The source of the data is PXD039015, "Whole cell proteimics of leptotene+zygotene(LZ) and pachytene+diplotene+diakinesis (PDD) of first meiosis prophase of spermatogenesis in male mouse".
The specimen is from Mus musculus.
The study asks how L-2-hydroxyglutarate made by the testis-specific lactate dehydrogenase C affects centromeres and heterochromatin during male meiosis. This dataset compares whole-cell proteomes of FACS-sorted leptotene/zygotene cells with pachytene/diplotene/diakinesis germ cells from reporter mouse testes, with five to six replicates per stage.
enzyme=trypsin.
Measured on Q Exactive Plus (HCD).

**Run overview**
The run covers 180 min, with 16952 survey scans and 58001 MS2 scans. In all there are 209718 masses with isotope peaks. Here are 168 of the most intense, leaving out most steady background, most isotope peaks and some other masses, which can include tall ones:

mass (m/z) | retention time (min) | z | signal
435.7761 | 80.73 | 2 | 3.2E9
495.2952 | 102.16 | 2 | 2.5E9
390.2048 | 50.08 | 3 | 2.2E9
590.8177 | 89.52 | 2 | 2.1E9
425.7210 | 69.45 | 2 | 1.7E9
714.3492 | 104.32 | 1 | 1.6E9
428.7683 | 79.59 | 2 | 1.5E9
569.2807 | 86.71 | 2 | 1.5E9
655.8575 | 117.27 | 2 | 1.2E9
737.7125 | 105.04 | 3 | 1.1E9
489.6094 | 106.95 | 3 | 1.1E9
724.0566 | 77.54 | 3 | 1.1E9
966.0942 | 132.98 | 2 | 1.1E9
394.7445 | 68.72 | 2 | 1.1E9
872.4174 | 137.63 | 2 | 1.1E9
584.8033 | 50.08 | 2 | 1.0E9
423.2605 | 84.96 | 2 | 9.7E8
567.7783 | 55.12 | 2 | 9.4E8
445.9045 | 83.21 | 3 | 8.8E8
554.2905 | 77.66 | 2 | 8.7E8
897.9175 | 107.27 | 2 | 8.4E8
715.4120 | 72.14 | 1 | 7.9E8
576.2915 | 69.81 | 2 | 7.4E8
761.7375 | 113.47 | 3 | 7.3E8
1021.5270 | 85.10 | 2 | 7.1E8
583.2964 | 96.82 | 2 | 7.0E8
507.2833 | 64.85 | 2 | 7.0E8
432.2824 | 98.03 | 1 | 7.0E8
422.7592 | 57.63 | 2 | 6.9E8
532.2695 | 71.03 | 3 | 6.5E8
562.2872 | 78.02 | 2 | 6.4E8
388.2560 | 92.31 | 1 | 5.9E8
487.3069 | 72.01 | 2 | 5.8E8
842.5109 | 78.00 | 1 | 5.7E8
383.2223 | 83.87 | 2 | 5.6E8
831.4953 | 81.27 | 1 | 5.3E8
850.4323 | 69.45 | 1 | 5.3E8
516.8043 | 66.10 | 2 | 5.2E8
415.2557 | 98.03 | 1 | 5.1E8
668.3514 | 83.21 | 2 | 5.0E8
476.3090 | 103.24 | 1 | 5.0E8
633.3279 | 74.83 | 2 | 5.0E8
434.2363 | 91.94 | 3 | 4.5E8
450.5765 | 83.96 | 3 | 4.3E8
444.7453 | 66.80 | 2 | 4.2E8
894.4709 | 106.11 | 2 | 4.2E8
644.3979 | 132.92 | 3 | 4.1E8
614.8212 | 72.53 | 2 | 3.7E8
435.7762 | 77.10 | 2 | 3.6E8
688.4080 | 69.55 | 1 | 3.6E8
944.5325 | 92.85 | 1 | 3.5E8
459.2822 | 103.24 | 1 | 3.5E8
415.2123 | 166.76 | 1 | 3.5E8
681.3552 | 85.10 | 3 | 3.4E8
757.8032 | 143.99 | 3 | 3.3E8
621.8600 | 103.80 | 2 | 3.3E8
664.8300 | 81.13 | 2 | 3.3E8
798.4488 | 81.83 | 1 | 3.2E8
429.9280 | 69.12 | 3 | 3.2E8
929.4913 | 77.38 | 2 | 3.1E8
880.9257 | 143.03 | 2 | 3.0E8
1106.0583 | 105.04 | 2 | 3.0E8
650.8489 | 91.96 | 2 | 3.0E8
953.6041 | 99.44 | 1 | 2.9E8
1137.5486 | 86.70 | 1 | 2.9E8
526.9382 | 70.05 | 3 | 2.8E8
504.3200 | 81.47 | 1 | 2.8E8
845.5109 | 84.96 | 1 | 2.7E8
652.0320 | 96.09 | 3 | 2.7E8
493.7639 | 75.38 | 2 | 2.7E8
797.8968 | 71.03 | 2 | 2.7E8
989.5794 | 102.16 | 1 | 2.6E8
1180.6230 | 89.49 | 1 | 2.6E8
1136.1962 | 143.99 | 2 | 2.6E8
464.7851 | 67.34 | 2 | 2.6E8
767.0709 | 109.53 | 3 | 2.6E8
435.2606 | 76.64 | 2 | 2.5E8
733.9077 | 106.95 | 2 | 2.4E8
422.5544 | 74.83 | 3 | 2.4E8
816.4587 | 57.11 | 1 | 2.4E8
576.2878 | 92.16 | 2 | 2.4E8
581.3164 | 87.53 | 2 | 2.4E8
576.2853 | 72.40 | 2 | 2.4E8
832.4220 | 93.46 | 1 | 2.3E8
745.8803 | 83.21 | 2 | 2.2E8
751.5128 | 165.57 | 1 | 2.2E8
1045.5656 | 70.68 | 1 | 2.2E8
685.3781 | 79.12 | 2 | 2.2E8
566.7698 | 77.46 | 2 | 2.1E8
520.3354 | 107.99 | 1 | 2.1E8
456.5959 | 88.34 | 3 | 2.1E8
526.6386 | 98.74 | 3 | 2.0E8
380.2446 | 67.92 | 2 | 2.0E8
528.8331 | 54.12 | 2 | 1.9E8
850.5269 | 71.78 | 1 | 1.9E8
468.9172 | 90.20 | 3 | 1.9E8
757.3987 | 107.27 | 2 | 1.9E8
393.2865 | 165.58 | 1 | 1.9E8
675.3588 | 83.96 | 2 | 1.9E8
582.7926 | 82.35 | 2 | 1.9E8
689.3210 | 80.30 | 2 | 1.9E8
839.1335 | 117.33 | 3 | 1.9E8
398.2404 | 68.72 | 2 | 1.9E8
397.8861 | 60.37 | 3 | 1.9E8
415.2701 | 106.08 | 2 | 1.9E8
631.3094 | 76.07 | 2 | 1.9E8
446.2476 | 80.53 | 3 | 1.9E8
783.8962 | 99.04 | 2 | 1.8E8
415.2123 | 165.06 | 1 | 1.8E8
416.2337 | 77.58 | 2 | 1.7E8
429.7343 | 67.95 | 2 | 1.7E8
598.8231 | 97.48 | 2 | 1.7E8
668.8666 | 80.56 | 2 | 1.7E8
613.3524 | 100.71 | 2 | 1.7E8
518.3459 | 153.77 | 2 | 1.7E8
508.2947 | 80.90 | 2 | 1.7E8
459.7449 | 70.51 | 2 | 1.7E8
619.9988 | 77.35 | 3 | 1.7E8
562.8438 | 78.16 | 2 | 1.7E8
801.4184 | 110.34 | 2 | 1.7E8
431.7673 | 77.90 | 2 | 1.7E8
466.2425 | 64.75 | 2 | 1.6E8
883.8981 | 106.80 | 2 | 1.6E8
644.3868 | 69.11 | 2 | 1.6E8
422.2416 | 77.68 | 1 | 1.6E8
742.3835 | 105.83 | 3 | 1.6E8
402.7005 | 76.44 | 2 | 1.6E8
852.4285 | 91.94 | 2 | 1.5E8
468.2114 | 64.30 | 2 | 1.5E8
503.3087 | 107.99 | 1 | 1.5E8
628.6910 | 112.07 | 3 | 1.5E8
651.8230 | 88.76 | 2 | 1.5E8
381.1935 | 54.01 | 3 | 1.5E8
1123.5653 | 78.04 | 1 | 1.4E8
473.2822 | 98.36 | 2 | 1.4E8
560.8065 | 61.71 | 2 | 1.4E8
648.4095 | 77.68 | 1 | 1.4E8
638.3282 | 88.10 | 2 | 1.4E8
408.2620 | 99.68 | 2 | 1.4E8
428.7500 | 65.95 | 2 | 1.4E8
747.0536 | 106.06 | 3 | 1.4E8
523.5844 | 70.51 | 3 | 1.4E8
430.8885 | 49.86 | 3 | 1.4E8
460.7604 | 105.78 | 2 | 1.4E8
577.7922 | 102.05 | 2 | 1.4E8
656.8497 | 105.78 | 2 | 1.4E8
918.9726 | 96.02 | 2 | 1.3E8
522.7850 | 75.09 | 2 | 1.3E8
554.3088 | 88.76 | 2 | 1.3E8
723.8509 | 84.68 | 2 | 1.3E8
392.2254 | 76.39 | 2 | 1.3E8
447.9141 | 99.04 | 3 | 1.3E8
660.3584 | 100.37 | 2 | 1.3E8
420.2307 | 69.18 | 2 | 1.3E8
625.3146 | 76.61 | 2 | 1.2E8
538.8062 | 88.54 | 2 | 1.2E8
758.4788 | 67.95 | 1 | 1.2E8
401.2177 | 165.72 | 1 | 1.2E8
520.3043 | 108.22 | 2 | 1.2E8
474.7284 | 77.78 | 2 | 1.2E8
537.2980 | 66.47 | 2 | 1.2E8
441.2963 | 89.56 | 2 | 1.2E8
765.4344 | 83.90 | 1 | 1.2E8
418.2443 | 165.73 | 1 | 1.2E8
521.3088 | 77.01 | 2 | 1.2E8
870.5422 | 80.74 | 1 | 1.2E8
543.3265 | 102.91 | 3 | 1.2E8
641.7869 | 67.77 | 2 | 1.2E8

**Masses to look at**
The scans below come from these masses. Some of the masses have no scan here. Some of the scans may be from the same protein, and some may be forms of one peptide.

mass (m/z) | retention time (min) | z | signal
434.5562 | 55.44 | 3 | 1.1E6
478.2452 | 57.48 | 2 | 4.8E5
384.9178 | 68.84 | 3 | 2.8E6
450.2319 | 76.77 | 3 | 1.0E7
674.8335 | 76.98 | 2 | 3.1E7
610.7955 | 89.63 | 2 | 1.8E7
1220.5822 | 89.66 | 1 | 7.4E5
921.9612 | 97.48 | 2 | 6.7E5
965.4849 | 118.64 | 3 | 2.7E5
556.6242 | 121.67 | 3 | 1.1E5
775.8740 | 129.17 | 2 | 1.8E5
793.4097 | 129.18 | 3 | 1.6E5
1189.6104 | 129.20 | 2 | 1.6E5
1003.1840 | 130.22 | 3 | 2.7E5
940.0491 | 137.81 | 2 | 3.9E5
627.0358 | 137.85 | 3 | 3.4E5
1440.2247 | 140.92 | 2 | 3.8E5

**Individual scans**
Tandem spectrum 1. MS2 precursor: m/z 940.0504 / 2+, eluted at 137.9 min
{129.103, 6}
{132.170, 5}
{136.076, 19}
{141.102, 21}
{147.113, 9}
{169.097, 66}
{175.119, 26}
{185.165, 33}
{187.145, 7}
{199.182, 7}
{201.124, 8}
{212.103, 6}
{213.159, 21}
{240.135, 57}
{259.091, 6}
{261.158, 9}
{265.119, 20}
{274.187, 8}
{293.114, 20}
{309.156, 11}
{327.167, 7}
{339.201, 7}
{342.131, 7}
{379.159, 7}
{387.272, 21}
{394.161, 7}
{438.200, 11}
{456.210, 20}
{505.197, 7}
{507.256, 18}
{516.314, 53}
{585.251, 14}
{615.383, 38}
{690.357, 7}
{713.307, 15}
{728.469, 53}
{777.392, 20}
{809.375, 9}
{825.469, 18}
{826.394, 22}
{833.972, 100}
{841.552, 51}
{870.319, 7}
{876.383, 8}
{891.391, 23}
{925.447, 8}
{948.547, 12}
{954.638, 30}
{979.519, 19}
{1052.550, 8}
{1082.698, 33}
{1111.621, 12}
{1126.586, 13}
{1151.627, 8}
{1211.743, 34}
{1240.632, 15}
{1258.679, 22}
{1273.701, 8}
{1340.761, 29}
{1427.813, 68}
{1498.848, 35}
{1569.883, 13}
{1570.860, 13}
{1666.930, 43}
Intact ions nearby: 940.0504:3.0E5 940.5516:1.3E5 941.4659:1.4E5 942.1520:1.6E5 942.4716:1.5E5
Assignments:
175.119,y1
274.187,y2
387.272,y3
516.314,y4
615.383,y5
728.469,y6
841.552,y7
954.638,y8
1082.698,y9
1211.743,y10
1340.761,y11
1427.813,y12
1498.848,y13
1569.883,y14
1666.930,y15
833.972,y15++
213.159,b2
1151.627,b11
825.469,y15-NH3++
185.165,a2
141.102,internal PA-CO
169.097,internal PA
240.135,internal PAA
259.091,internal EE
327.167,internal PAAS
456.210,internal PAASE
585.251,internal PAASEE
Ranking: {"VIPAASEEQLLLVELVR": "99%"}
Protein: Protein DOP1A (Dop1a, Q8BL99)
Probably co-isolated: YSQFINFPIYVWSSK, 2+, precursor 939.98. Ions: y1 147.113, b3 379.159, y4 507.256, y8 979.519, y9 1126.586, y10 1240.632

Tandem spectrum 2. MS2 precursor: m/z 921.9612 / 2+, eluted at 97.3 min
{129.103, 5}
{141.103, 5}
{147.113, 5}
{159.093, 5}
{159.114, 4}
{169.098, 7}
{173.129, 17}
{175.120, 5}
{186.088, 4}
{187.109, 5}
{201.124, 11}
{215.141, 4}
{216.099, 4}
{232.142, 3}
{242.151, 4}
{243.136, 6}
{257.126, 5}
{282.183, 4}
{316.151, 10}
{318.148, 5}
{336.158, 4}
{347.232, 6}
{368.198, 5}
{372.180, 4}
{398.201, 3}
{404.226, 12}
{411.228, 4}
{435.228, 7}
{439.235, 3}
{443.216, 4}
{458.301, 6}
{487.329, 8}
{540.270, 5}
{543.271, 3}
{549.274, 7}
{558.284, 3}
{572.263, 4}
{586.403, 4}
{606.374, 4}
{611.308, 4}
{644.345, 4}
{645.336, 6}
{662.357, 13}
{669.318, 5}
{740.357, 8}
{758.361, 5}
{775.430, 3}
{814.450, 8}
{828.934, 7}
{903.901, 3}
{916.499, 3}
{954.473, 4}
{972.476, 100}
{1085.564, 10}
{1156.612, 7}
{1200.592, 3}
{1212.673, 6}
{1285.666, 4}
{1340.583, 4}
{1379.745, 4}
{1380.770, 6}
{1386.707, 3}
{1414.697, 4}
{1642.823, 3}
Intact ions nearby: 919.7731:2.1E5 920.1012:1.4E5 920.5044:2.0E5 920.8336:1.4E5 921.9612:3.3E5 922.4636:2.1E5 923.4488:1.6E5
Assignments:
175.120,y1
404.226,y4
972.476,y10
1085.564,y11
1156.612,y12
1285.666,y13
1414.697,y14
187.109,b2
316.151,b3
558.284,b5
758.361,b7
954.473,y10-H2O
169.098,b2-H2O
411.228,b4-H2O
540.270,b5-H2O
669.318,b6-H2O
740.357,b7-H2O
159.114,a2
215.141,internal EL-CO
243.136,internal EL
282.183,internal ALP
372.180,internal ELE
443.216,internal LEEA
Ranking: {"SVELEEALPPTSADGTAR": "99%"}
Protein: H1.10 linker histone (H1f10, A0A991ENW0)

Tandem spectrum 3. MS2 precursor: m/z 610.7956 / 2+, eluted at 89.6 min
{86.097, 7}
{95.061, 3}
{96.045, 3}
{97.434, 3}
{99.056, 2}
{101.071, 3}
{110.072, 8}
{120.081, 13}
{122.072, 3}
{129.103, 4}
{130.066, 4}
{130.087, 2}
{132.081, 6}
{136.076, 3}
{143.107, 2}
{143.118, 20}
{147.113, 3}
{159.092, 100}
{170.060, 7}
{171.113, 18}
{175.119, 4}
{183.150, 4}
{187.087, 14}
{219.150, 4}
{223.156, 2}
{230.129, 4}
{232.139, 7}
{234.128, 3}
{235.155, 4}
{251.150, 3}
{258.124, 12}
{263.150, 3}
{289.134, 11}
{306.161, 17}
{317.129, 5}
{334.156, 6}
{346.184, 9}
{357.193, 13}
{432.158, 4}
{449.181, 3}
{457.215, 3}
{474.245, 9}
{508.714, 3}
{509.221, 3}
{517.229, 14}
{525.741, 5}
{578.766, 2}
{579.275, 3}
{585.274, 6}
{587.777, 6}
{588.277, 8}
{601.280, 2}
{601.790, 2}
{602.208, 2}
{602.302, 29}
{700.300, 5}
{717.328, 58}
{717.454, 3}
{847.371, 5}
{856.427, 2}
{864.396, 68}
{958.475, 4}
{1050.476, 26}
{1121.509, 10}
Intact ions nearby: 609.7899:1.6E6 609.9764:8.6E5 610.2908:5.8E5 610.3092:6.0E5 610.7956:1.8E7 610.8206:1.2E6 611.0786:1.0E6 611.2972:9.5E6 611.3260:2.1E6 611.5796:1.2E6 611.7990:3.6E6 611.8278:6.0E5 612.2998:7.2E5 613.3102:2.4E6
Assignments:
175.119,y1
232.139,y2
346.184,y3
474.245,y4
602.302,y5
717.328,y6
864.396,y7
1050.476,y8
525.741,y8++
1121.509,y9
171.113,b2
357.193,b3
457.215,y4-NH3
585.274,y5-NH3
700.300,y6-NH3
847.371,y7-NH3
517.229,y8-NH3++
601.280,b5-H2O
143.118,a2
601.790,precursor-H2O++
230.129,internal AW-CO
258.124,internal AW
306.161,internal WF-CO
334.156,internal WF
449.181,internal WFD
101.071,imm. Q
120.081,imm. F
159.092,imm. W
Ranking: {"VAWFDQQNGR": "99%"}
Protein: H1.10 linker histone (H1f10, A0A991ENW0)

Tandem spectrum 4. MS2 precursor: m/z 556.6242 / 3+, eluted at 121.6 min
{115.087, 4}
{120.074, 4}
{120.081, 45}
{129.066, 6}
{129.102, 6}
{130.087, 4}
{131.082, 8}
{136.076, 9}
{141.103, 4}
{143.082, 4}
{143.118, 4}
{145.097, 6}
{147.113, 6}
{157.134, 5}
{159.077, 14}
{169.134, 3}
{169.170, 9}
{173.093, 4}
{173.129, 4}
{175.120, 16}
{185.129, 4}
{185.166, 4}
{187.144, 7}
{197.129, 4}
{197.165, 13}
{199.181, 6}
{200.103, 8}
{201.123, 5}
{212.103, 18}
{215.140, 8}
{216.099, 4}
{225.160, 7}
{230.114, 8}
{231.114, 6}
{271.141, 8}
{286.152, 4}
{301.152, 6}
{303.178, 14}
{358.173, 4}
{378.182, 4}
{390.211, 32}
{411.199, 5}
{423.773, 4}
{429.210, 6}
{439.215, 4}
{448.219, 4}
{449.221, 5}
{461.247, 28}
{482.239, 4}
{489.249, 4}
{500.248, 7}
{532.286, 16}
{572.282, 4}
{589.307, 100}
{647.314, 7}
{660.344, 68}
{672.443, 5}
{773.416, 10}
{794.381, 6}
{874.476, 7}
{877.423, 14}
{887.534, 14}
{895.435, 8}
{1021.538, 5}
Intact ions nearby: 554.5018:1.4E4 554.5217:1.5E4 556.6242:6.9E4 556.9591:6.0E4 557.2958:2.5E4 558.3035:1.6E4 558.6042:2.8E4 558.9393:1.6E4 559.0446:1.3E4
Assignments:
175.120,y1
303.178,y3
390.211,y4
461.247,y5
532.286,y6
589.307,y7
660.344,y8
874.476,y10
1021.538,y11
159.077,b2
230.114,b3
301.152,b4
429.210,b5
500.248,b6
647.314,b7
794.381,b8
895.435,b9
286.152,y3-NH3
572.282,y7-NH3
212.103,b3-H2O
411.199,b5-H2O
482.239,b6-H2O
877.423,b9-H2O
131.082,a2
115.087,internal AA-CO
129.066,internal AG
143.082,internal AA
157.134,internal IA-CO
185.129,internal IA
187.144,internal TI-CO
197.129,internal TI-H2O
200.103,internal AQ
215.140,internal TI
216.099,internal ASG
271.141,internal AAQ
358.173,internal SAAQ
120.081,imm. F
Ranking: {"ASAAQAFFTIAGAASGAR": "99%"}
Protein: Ectonucleoside triphosphate diphosphohydrolase 6 (Entpd6, Q3U0P5)

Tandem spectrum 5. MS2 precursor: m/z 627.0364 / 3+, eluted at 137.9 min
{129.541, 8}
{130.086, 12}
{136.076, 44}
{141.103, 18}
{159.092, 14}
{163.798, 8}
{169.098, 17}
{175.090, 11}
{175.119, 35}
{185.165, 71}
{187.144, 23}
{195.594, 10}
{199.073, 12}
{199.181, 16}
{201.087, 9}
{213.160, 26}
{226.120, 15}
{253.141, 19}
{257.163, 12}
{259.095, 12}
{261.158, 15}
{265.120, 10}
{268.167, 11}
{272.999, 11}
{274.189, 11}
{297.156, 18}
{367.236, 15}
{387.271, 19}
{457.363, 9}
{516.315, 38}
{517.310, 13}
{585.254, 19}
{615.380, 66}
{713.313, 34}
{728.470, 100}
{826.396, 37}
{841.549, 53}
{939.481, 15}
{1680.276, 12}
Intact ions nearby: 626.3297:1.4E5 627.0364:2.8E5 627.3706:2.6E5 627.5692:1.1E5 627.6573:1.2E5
Same neutral mass as scan 1, in a different charge state and at about the same time. Recurring here: scan 1's b2, y1, y2, y3, y4, y5, y6 and y7.
Assignments:
175.119,y1
274.189,y2
387.271,y3
516.315,y4
615.380,y5
728.470,y6
841.549,y7
213.160,b2
257.163,y2-NH3
185.165,a2
141.103,internal PA-CO
169.098,internal PA
259.095,internal EE
585.254,internal PAASEE
Ranking: {"VIPAASEEQLLLVELVR": "99%"}
Protein: Protein DOP1A (Dop1a, Q8BL99)

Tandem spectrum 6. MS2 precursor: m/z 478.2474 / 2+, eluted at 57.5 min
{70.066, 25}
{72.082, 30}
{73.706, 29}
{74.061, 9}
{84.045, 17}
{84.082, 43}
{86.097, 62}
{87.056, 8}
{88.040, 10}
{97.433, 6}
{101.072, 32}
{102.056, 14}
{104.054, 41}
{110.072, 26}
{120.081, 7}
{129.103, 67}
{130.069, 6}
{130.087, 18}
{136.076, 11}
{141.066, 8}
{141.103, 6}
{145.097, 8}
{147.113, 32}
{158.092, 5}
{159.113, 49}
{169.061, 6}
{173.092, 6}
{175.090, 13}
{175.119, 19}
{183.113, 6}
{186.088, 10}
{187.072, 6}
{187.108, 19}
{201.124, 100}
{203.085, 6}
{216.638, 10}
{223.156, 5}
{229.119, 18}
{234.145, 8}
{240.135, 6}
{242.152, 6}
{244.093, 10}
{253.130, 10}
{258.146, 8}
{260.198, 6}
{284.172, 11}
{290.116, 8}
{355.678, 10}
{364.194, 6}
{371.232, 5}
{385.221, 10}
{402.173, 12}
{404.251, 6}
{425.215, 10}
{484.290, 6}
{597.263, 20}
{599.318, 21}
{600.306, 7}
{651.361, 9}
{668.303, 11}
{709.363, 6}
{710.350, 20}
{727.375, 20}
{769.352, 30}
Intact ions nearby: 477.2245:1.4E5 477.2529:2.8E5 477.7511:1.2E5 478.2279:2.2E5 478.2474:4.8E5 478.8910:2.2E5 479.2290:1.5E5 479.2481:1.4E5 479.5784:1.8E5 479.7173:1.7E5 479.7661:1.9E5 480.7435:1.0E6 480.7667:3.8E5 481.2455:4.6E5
Assignments:
147.113,y1
284.172,y2
385.221,y3
484.290,y4
599.318,y5
727.375,y6
364.194,y6++
229.119,b2
129.103,y1-H2O
130.087,y1-NH3
709.363,y6-H2O
710.350,y6-NH3
355.678,y6-NH3++
88.040,a1
201.124,a2
72.082,imm. V
74.061,imm. T
84.045,imm. Q-NH3
84.082,imm. K-NH3
86.097,imm. L/I
101.072,imm. Q
110.072,imm. H
Ranking: {"DLQDVTHK": "99%"}
Protein: Protein DOP1A (Dop1a, Q8BL99)

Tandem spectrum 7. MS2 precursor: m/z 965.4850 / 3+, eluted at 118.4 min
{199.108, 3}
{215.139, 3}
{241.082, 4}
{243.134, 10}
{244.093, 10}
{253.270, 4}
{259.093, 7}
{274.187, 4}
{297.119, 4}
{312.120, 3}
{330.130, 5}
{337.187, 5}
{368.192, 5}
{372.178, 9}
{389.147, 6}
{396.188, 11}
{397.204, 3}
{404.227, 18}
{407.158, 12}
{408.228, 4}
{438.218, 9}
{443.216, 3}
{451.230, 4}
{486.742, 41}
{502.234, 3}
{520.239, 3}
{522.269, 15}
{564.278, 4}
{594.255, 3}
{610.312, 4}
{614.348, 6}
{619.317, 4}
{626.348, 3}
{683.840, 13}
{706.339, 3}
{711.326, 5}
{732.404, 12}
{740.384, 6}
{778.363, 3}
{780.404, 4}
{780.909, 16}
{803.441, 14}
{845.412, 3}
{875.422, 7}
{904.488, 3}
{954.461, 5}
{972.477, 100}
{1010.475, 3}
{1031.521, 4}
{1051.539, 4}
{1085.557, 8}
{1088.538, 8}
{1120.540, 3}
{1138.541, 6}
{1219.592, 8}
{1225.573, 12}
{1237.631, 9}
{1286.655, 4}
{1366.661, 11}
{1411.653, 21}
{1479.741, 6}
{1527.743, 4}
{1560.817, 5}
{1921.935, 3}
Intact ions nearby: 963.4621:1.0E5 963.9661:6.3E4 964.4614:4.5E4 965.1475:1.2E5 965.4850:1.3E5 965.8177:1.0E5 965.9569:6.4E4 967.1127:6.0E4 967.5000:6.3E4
Assignments:
404.227,y4
778.363,y8
875.422,y9
438.218,y9++
972.477,y10
486.742,y10++
1085.557,y11
1527.743,y15
337.187,b4
408.228,b5
522.269,b6
619.317,b7
732.404,b8
803.441,b9
904.488,b10
1051.539,b11
1138.541,b12
1237.631,b13
1366.661,b14
1479.741,b15
1921.935,b19
502.234,y5-NH3
954.461,y10-H2O
1120.540,b12-H2O
1219.592,b13-H2O
199.108,internal PT
215.139,internal EL-CO
241.082,internal EE-H2O
243.134,internal EL
244.093,internal ADG
259.093,internal EE
312.120,internal EEA-H2O
330.130,internal EEA
372.178,internal ELE
407.158,internal ATM[+15.9949]S
443.216,internal LEEA
451.230,internal PPAAN
Ranking: {"APPAANPLATM[+15.9949]SVELEEALPPTSADGTAR as its M+1 isotope": "98%"}
Protein: H1.10 linker histone (H1f10, A0A991ENW0)

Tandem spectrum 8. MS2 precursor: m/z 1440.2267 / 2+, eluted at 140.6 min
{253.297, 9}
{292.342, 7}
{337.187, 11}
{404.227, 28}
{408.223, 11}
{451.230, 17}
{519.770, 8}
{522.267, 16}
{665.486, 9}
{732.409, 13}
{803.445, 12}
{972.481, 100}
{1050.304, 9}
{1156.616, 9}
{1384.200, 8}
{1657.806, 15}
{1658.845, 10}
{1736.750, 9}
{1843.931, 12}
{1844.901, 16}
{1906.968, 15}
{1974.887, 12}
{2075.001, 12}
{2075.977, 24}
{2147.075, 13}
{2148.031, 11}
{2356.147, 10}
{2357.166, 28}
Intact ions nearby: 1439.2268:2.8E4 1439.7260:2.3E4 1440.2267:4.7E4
Assignments:
404.227,y4
972.481,y10
1156.616,y12
2075.001,y20
2356.147,y23
337.187,b4
408.223,b5
522.267,b6
732.409,b8
803.445,b9
451.230,internal PPAAN
2357.166,y23 iso1
Ranking: {"APPAANPLATMSVELEEALPPTSADGTAR as its M+2 isotope": "90%"}
Protein: H1.10 linker histone (H1f10, A0A991ENW0)

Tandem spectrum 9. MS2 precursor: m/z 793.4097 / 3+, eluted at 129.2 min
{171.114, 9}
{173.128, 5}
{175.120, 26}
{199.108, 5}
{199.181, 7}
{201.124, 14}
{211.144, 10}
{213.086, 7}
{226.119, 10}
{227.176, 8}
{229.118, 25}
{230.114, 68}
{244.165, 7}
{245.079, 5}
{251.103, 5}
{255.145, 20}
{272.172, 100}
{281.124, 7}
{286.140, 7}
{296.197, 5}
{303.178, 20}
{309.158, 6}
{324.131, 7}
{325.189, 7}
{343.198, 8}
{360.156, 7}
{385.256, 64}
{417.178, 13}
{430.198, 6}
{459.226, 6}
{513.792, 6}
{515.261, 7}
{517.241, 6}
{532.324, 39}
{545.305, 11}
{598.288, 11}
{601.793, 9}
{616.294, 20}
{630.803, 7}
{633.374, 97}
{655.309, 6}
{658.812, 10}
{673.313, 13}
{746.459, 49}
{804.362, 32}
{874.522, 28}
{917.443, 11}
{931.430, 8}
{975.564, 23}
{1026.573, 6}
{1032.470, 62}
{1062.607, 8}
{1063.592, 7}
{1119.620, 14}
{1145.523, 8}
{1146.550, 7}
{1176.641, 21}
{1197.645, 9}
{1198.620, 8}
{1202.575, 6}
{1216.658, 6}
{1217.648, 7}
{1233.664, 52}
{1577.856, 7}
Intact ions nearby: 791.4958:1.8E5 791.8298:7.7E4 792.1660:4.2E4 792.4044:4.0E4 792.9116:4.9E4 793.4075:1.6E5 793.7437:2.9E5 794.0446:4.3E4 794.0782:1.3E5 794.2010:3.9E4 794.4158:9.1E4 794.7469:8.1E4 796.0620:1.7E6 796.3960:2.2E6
Assignments:
175.120,y1
272.172,y2
385.256,y3
532.324,y4
633.374,y5
746.459,y6
874.522,y7
975.564,y8
1062.607,y9
1119.620,y10
1176.641,y11
1233.664,y12
199.108,b2
430.198,b5
616.294,b7
673.313,b8
804.362,b9
917.443,b10
1032.470,b11
1202.575,b13
255.145,y2-NH3
598.288,b7-H2O
655.309,b8-H2O
171.114,a2
201.124,internal LD-CO
211.144,internal LP
229.118,internal LD
230.114,internal TQ
286.140,internal DLG
325.189,internal TQI-H2O
343.198,internal TQI
417.178,internal GMLD
Ranking: {"TPGSSSVGMLDLGGGSTQITFLPR": "99%"}
Protein: Ectonucleoside triphosphate diphosphohydrolase 6 (Entpd6, Q3U0P5)

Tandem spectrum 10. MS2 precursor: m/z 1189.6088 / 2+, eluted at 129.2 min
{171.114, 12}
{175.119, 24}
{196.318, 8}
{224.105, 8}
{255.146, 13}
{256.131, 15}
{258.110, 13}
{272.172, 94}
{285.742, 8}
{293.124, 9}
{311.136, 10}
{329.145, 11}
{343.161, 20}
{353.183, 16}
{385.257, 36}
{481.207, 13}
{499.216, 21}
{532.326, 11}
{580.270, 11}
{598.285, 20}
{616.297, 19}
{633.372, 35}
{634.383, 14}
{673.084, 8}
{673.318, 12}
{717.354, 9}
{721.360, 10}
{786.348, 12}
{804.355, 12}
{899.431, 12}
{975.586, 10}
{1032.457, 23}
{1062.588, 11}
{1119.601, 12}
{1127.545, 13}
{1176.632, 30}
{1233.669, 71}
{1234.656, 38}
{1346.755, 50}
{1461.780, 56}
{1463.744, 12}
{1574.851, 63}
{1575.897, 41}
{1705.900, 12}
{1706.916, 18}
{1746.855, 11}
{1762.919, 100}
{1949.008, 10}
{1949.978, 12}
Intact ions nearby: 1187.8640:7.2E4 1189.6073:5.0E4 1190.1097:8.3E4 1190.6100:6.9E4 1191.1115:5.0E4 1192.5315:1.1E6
The same neutral mass as scan 9, at another charge and at about the same time. Shared peaks include scan 9's y2, y3, y4, y5, y9, y10, y11 and y12.
Assignments:
175.119,y1
272.172,y2
385.257,y3
532.326,y4
633.372,y5
1062.588,y9
1119.601,y10
1176.632,y11
1233.669,y12
1346.755,y13
1461.780,y14
1574.851,y15
1705.900,y16
1762.919,y17
1949.008,y19
256.131,b3
343.161,b4
616.297,b7
673.318,b8
804.355,b9
1032.457,b11
255.146,y2-NH3
499.216,b6-H2O
598.285,b7-H2O
786.348,b9-H2O
899.431,b10-H2O
1127.545,b12-H2O
171.114,a2
329.145,internal PGSS
1706.916,y16 iso1
Ranking: {"TPGSSSVGMLDLGGGSTQITFLPR": "99%"}
Protein: Ectonucleoside triphosphate diphosphohydrolase 6 (Entpd6, Q3U0P5)

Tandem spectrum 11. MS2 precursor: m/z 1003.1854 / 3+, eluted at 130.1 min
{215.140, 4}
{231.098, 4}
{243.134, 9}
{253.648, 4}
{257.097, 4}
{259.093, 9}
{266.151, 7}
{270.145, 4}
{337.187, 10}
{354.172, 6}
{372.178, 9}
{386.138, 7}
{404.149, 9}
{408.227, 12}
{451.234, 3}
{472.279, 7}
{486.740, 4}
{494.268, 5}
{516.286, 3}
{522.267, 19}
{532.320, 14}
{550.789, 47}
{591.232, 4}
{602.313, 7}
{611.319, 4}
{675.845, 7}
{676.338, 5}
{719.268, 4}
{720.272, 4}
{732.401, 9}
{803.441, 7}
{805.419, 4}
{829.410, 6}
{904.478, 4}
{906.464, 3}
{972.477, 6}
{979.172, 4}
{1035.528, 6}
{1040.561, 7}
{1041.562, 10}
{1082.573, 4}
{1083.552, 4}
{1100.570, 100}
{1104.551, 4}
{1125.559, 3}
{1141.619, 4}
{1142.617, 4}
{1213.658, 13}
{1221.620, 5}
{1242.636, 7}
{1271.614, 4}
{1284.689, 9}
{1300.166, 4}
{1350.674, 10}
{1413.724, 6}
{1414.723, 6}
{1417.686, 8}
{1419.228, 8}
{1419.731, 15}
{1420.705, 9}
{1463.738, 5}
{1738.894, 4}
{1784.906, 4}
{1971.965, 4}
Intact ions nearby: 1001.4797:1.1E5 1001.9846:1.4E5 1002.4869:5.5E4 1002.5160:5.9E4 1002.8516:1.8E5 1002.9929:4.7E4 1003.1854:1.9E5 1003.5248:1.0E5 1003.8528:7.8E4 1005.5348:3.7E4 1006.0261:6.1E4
Assignments:
532.320,y5
805.419,y8
906.464,y9
1100.570,y11
550.789,y11++
1213.658,y12
1284.689,y13
1413.724,y14
1784.906,y17
1242.636,y24++
1419.228,y28++
266.151,b3
337.187,b4
408.227,b5
522.267,b6
732.401,b8
803.441,b9
1035.528,b11
1221.620,b13
1350.674,b14
1083.552,y11-NH3
1104.551,b12-H2O
215.140,internal EL-CO
231.098,internal EE-CO
243.134,internal EL
259.093,internal EE
372.178,internal ELE
1414.723,y14 iso1
1419.731,y28++ iso1
Ranking: {"APPAANPLATMSVELEEALPPTSADGTARK as its M+2 isotope": "95%"}
Protein: H1.10 linker histone (H1f10, A0A991ENW0)

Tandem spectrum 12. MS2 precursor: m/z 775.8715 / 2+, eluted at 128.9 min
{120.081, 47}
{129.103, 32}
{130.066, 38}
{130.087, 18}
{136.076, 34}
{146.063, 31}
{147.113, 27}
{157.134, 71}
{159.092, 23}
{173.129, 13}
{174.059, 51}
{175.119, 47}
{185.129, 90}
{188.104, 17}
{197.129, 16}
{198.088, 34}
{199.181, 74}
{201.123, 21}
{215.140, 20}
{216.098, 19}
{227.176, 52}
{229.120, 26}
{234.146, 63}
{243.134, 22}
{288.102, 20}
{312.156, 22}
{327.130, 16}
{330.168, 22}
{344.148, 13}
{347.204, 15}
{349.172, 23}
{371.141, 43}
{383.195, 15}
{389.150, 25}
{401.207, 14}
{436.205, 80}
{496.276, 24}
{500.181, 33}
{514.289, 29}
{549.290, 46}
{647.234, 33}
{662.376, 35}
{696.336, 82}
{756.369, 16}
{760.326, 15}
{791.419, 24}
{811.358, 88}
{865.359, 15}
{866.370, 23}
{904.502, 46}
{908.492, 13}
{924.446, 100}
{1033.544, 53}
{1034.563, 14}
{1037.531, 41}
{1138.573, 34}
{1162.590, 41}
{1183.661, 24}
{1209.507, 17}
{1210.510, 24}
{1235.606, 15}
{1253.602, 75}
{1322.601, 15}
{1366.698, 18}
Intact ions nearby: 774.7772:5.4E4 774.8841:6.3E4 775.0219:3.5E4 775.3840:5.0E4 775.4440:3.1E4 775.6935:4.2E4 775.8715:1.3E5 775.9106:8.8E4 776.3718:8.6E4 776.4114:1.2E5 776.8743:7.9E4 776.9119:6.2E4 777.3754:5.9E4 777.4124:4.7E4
Assignments:
147.113,y1
234.146,y2
349.172,y3
436.205,y4
549.290,y5
662.376,y6
791.419,y7
904.502,y8
1033.544,y9
1162.590,y10
174.059,b1
288.102,b2
389.150,b3
647.234,b5
760.326,b6
129.103,y1-H2O
130.087,y1-NH3
371.141,b3-H2O
500.181,b4-H2O
146.063,a1
Ranking: {"[+42.0106]-MNTEELELLSDSK": "99%"}
Protein: Protein DOP1A (Dop1a, Q8BL99)

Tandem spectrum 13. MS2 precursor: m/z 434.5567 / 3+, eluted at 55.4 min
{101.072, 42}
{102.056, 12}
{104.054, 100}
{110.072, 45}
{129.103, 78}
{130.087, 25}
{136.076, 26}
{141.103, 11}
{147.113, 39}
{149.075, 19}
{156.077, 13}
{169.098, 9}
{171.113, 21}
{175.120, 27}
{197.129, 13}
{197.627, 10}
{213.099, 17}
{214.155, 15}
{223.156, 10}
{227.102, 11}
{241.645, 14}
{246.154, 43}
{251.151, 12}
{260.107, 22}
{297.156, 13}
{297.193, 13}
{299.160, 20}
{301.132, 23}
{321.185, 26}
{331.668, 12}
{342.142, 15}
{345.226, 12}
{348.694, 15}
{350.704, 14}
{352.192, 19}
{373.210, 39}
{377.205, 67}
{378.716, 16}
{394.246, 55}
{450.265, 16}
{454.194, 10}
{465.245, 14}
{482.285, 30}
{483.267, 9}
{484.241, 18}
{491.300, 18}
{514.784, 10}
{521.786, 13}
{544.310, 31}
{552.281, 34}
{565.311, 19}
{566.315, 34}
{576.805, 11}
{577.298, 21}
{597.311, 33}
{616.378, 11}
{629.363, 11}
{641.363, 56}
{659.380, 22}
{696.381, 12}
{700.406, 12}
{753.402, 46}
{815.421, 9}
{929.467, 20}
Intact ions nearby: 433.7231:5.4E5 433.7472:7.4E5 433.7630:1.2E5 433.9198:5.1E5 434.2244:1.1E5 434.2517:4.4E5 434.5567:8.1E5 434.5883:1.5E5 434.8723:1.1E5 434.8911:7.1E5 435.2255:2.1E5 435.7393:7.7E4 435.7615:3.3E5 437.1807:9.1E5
Assignments:
147.113,y1
373.210,y3
629.363,y5
700.406,y6
350.704,y6++
815.421,y7
465.245,y8++
521.786,y9++
260.107,b2
929.467,b8
129.103,y1-H2O
130.087,y1-NH3
484.241,y4-NH3
576.805,y10-H2O++
577.298,y10-NH3++
101.072,imm. Q
102.056,imm. E
104.054,imm. M
Ranking: {"MQINDAKQPEK": "99%"}
Protein: U3 small nucleolar ribonucleoprotein protein MPP10 (Mphosph10, Q810V0)
Probably co-isolated: IGVDHVAR, 2+, precursor 433.75. Ions: b2 171.113, y1 175.120, y3 345.226, y4 482.285, y5 597.311, y6 696.381, y7 753.402

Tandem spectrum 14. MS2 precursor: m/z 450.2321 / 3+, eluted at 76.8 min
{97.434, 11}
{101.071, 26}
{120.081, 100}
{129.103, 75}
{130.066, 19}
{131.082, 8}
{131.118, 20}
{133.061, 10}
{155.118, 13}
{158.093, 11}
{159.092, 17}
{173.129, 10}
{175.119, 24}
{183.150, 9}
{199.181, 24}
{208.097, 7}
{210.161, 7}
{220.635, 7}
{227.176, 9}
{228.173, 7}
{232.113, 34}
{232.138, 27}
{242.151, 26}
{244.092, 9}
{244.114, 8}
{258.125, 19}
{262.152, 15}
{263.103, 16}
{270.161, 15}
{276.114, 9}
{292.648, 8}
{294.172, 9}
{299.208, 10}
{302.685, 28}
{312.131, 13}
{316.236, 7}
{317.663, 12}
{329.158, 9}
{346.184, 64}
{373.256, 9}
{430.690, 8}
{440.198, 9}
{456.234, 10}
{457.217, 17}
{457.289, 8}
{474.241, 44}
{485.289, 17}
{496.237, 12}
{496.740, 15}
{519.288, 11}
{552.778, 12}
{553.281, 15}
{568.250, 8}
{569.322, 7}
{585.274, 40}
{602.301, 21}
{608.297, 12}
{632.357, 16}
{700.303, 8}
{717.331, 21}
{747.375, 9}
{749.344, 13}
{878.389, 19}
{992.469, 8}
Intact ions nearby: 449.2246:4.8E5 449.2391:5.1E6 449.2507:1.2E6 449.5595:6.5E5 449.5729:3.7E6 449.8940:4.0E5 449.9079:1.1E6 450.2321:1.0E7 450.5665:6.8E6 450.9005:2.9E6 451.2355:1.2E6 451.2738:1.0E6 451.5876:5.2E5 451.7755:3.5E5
Relative to scan 3, this peptide measures about 128.10 Da heavier. Shared peaks include that scan's y1, y2, y3, y4, y5 and y6. Moved by the same mass: that scan's b2 to 299.208 (b3 here), b3 to 485.289 (b4 here).
Assignments:
175.119,y1
232.138,y2
346.184,y3
474.241,y4
602.301,y5
717.331,y6
228.173,b2
299.208,b3
485.289,b4
632.357,b5
158.093,y1-NH3
329.158,y3-NH3
456.234,y4-H2O
457.217,y4-NH3
585.274,y5-NH3
700.303,y6-NH3
210.161,b2-H2O
244.092,internal DQ
258.125,internal AW
263.103,internal FD
101.071,imm. Q
120.081,imm. F
159.092,imm. W
Ranking: {"KVAWFDQQNGR": "99%"}
Protein: H1.10 linker histone (H1f10, A0A991ENW0)

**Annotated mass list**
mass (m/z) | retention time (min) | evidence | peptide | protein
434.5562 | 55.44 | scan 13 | MQINDAKQPEK | Mphosph10
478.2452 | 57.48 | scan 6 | DLQDVTHK | Dop1a
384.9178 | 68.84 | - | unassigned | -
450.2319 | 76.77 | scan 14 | KVAWFDQQNGR | H1f10
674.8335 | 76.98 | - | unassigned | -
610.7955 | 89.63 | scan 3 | VAWFDQQNGR | H1f10
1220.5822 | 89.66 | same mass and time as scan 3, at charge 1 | VAWFDQQNGR | H1f10
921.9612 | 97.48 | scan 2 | SVELEEALPPTSADGTAR | H1f10
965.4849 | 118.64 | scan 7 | APPAANPLATM[+15.9949]SVELEEALPPTSADGTAR as its M+1 isotope | H1f10
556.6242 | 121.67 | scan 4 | ASAAQAFFTIAGAASGAR | Entpd6
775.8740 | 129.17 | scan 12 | [+42.0106]-MNTEELELLSDSK | Dop1a
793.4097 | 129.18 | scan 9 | TPGSSSVGMLDLGGGSTQITFLPR | Entpd6
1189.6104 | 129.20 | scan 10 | TPGSSSVGMLDLGGGSTQITFLPR | Entpd6
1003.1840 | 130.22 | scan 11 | APPAANPLATMSVELEEALPPTSADGTARK as its M+2 isotope | H1f10
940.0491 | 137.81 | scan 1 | VIPAASEEQLLLVELVR | Dop1a
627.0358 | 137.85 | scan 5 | VIPAASEEQLLLVELVR | Dop1a
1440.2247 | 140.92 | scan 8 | APPAANPLATMSVELEEALPPTSADGTAR as its M+2 isotope | H1f10

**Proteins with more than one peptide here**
- Scans 1, 5, 6 and 12: 3 peptides of Protein DOP1A (Dop1a, Q8BL99). These scans cover residues 1-13, 1801-1817 and 1918-1925 of its 2399 residues.
- Scans 2, 3, 7, 8, 11 and 14: 5 peptides of H1.10 linker histone (H1f10, A0A991ENW0). These scans cover residues 42-71 and 126-136 of its 239 residues.
- Scans 4, 9 and 10: 2 peptides of Ectonucleoside triphosphate diphosphohydrolase 6 (Entpd6, Q3U0P5). These scans cover residues 37-54 and 213-236 of its 455 residues.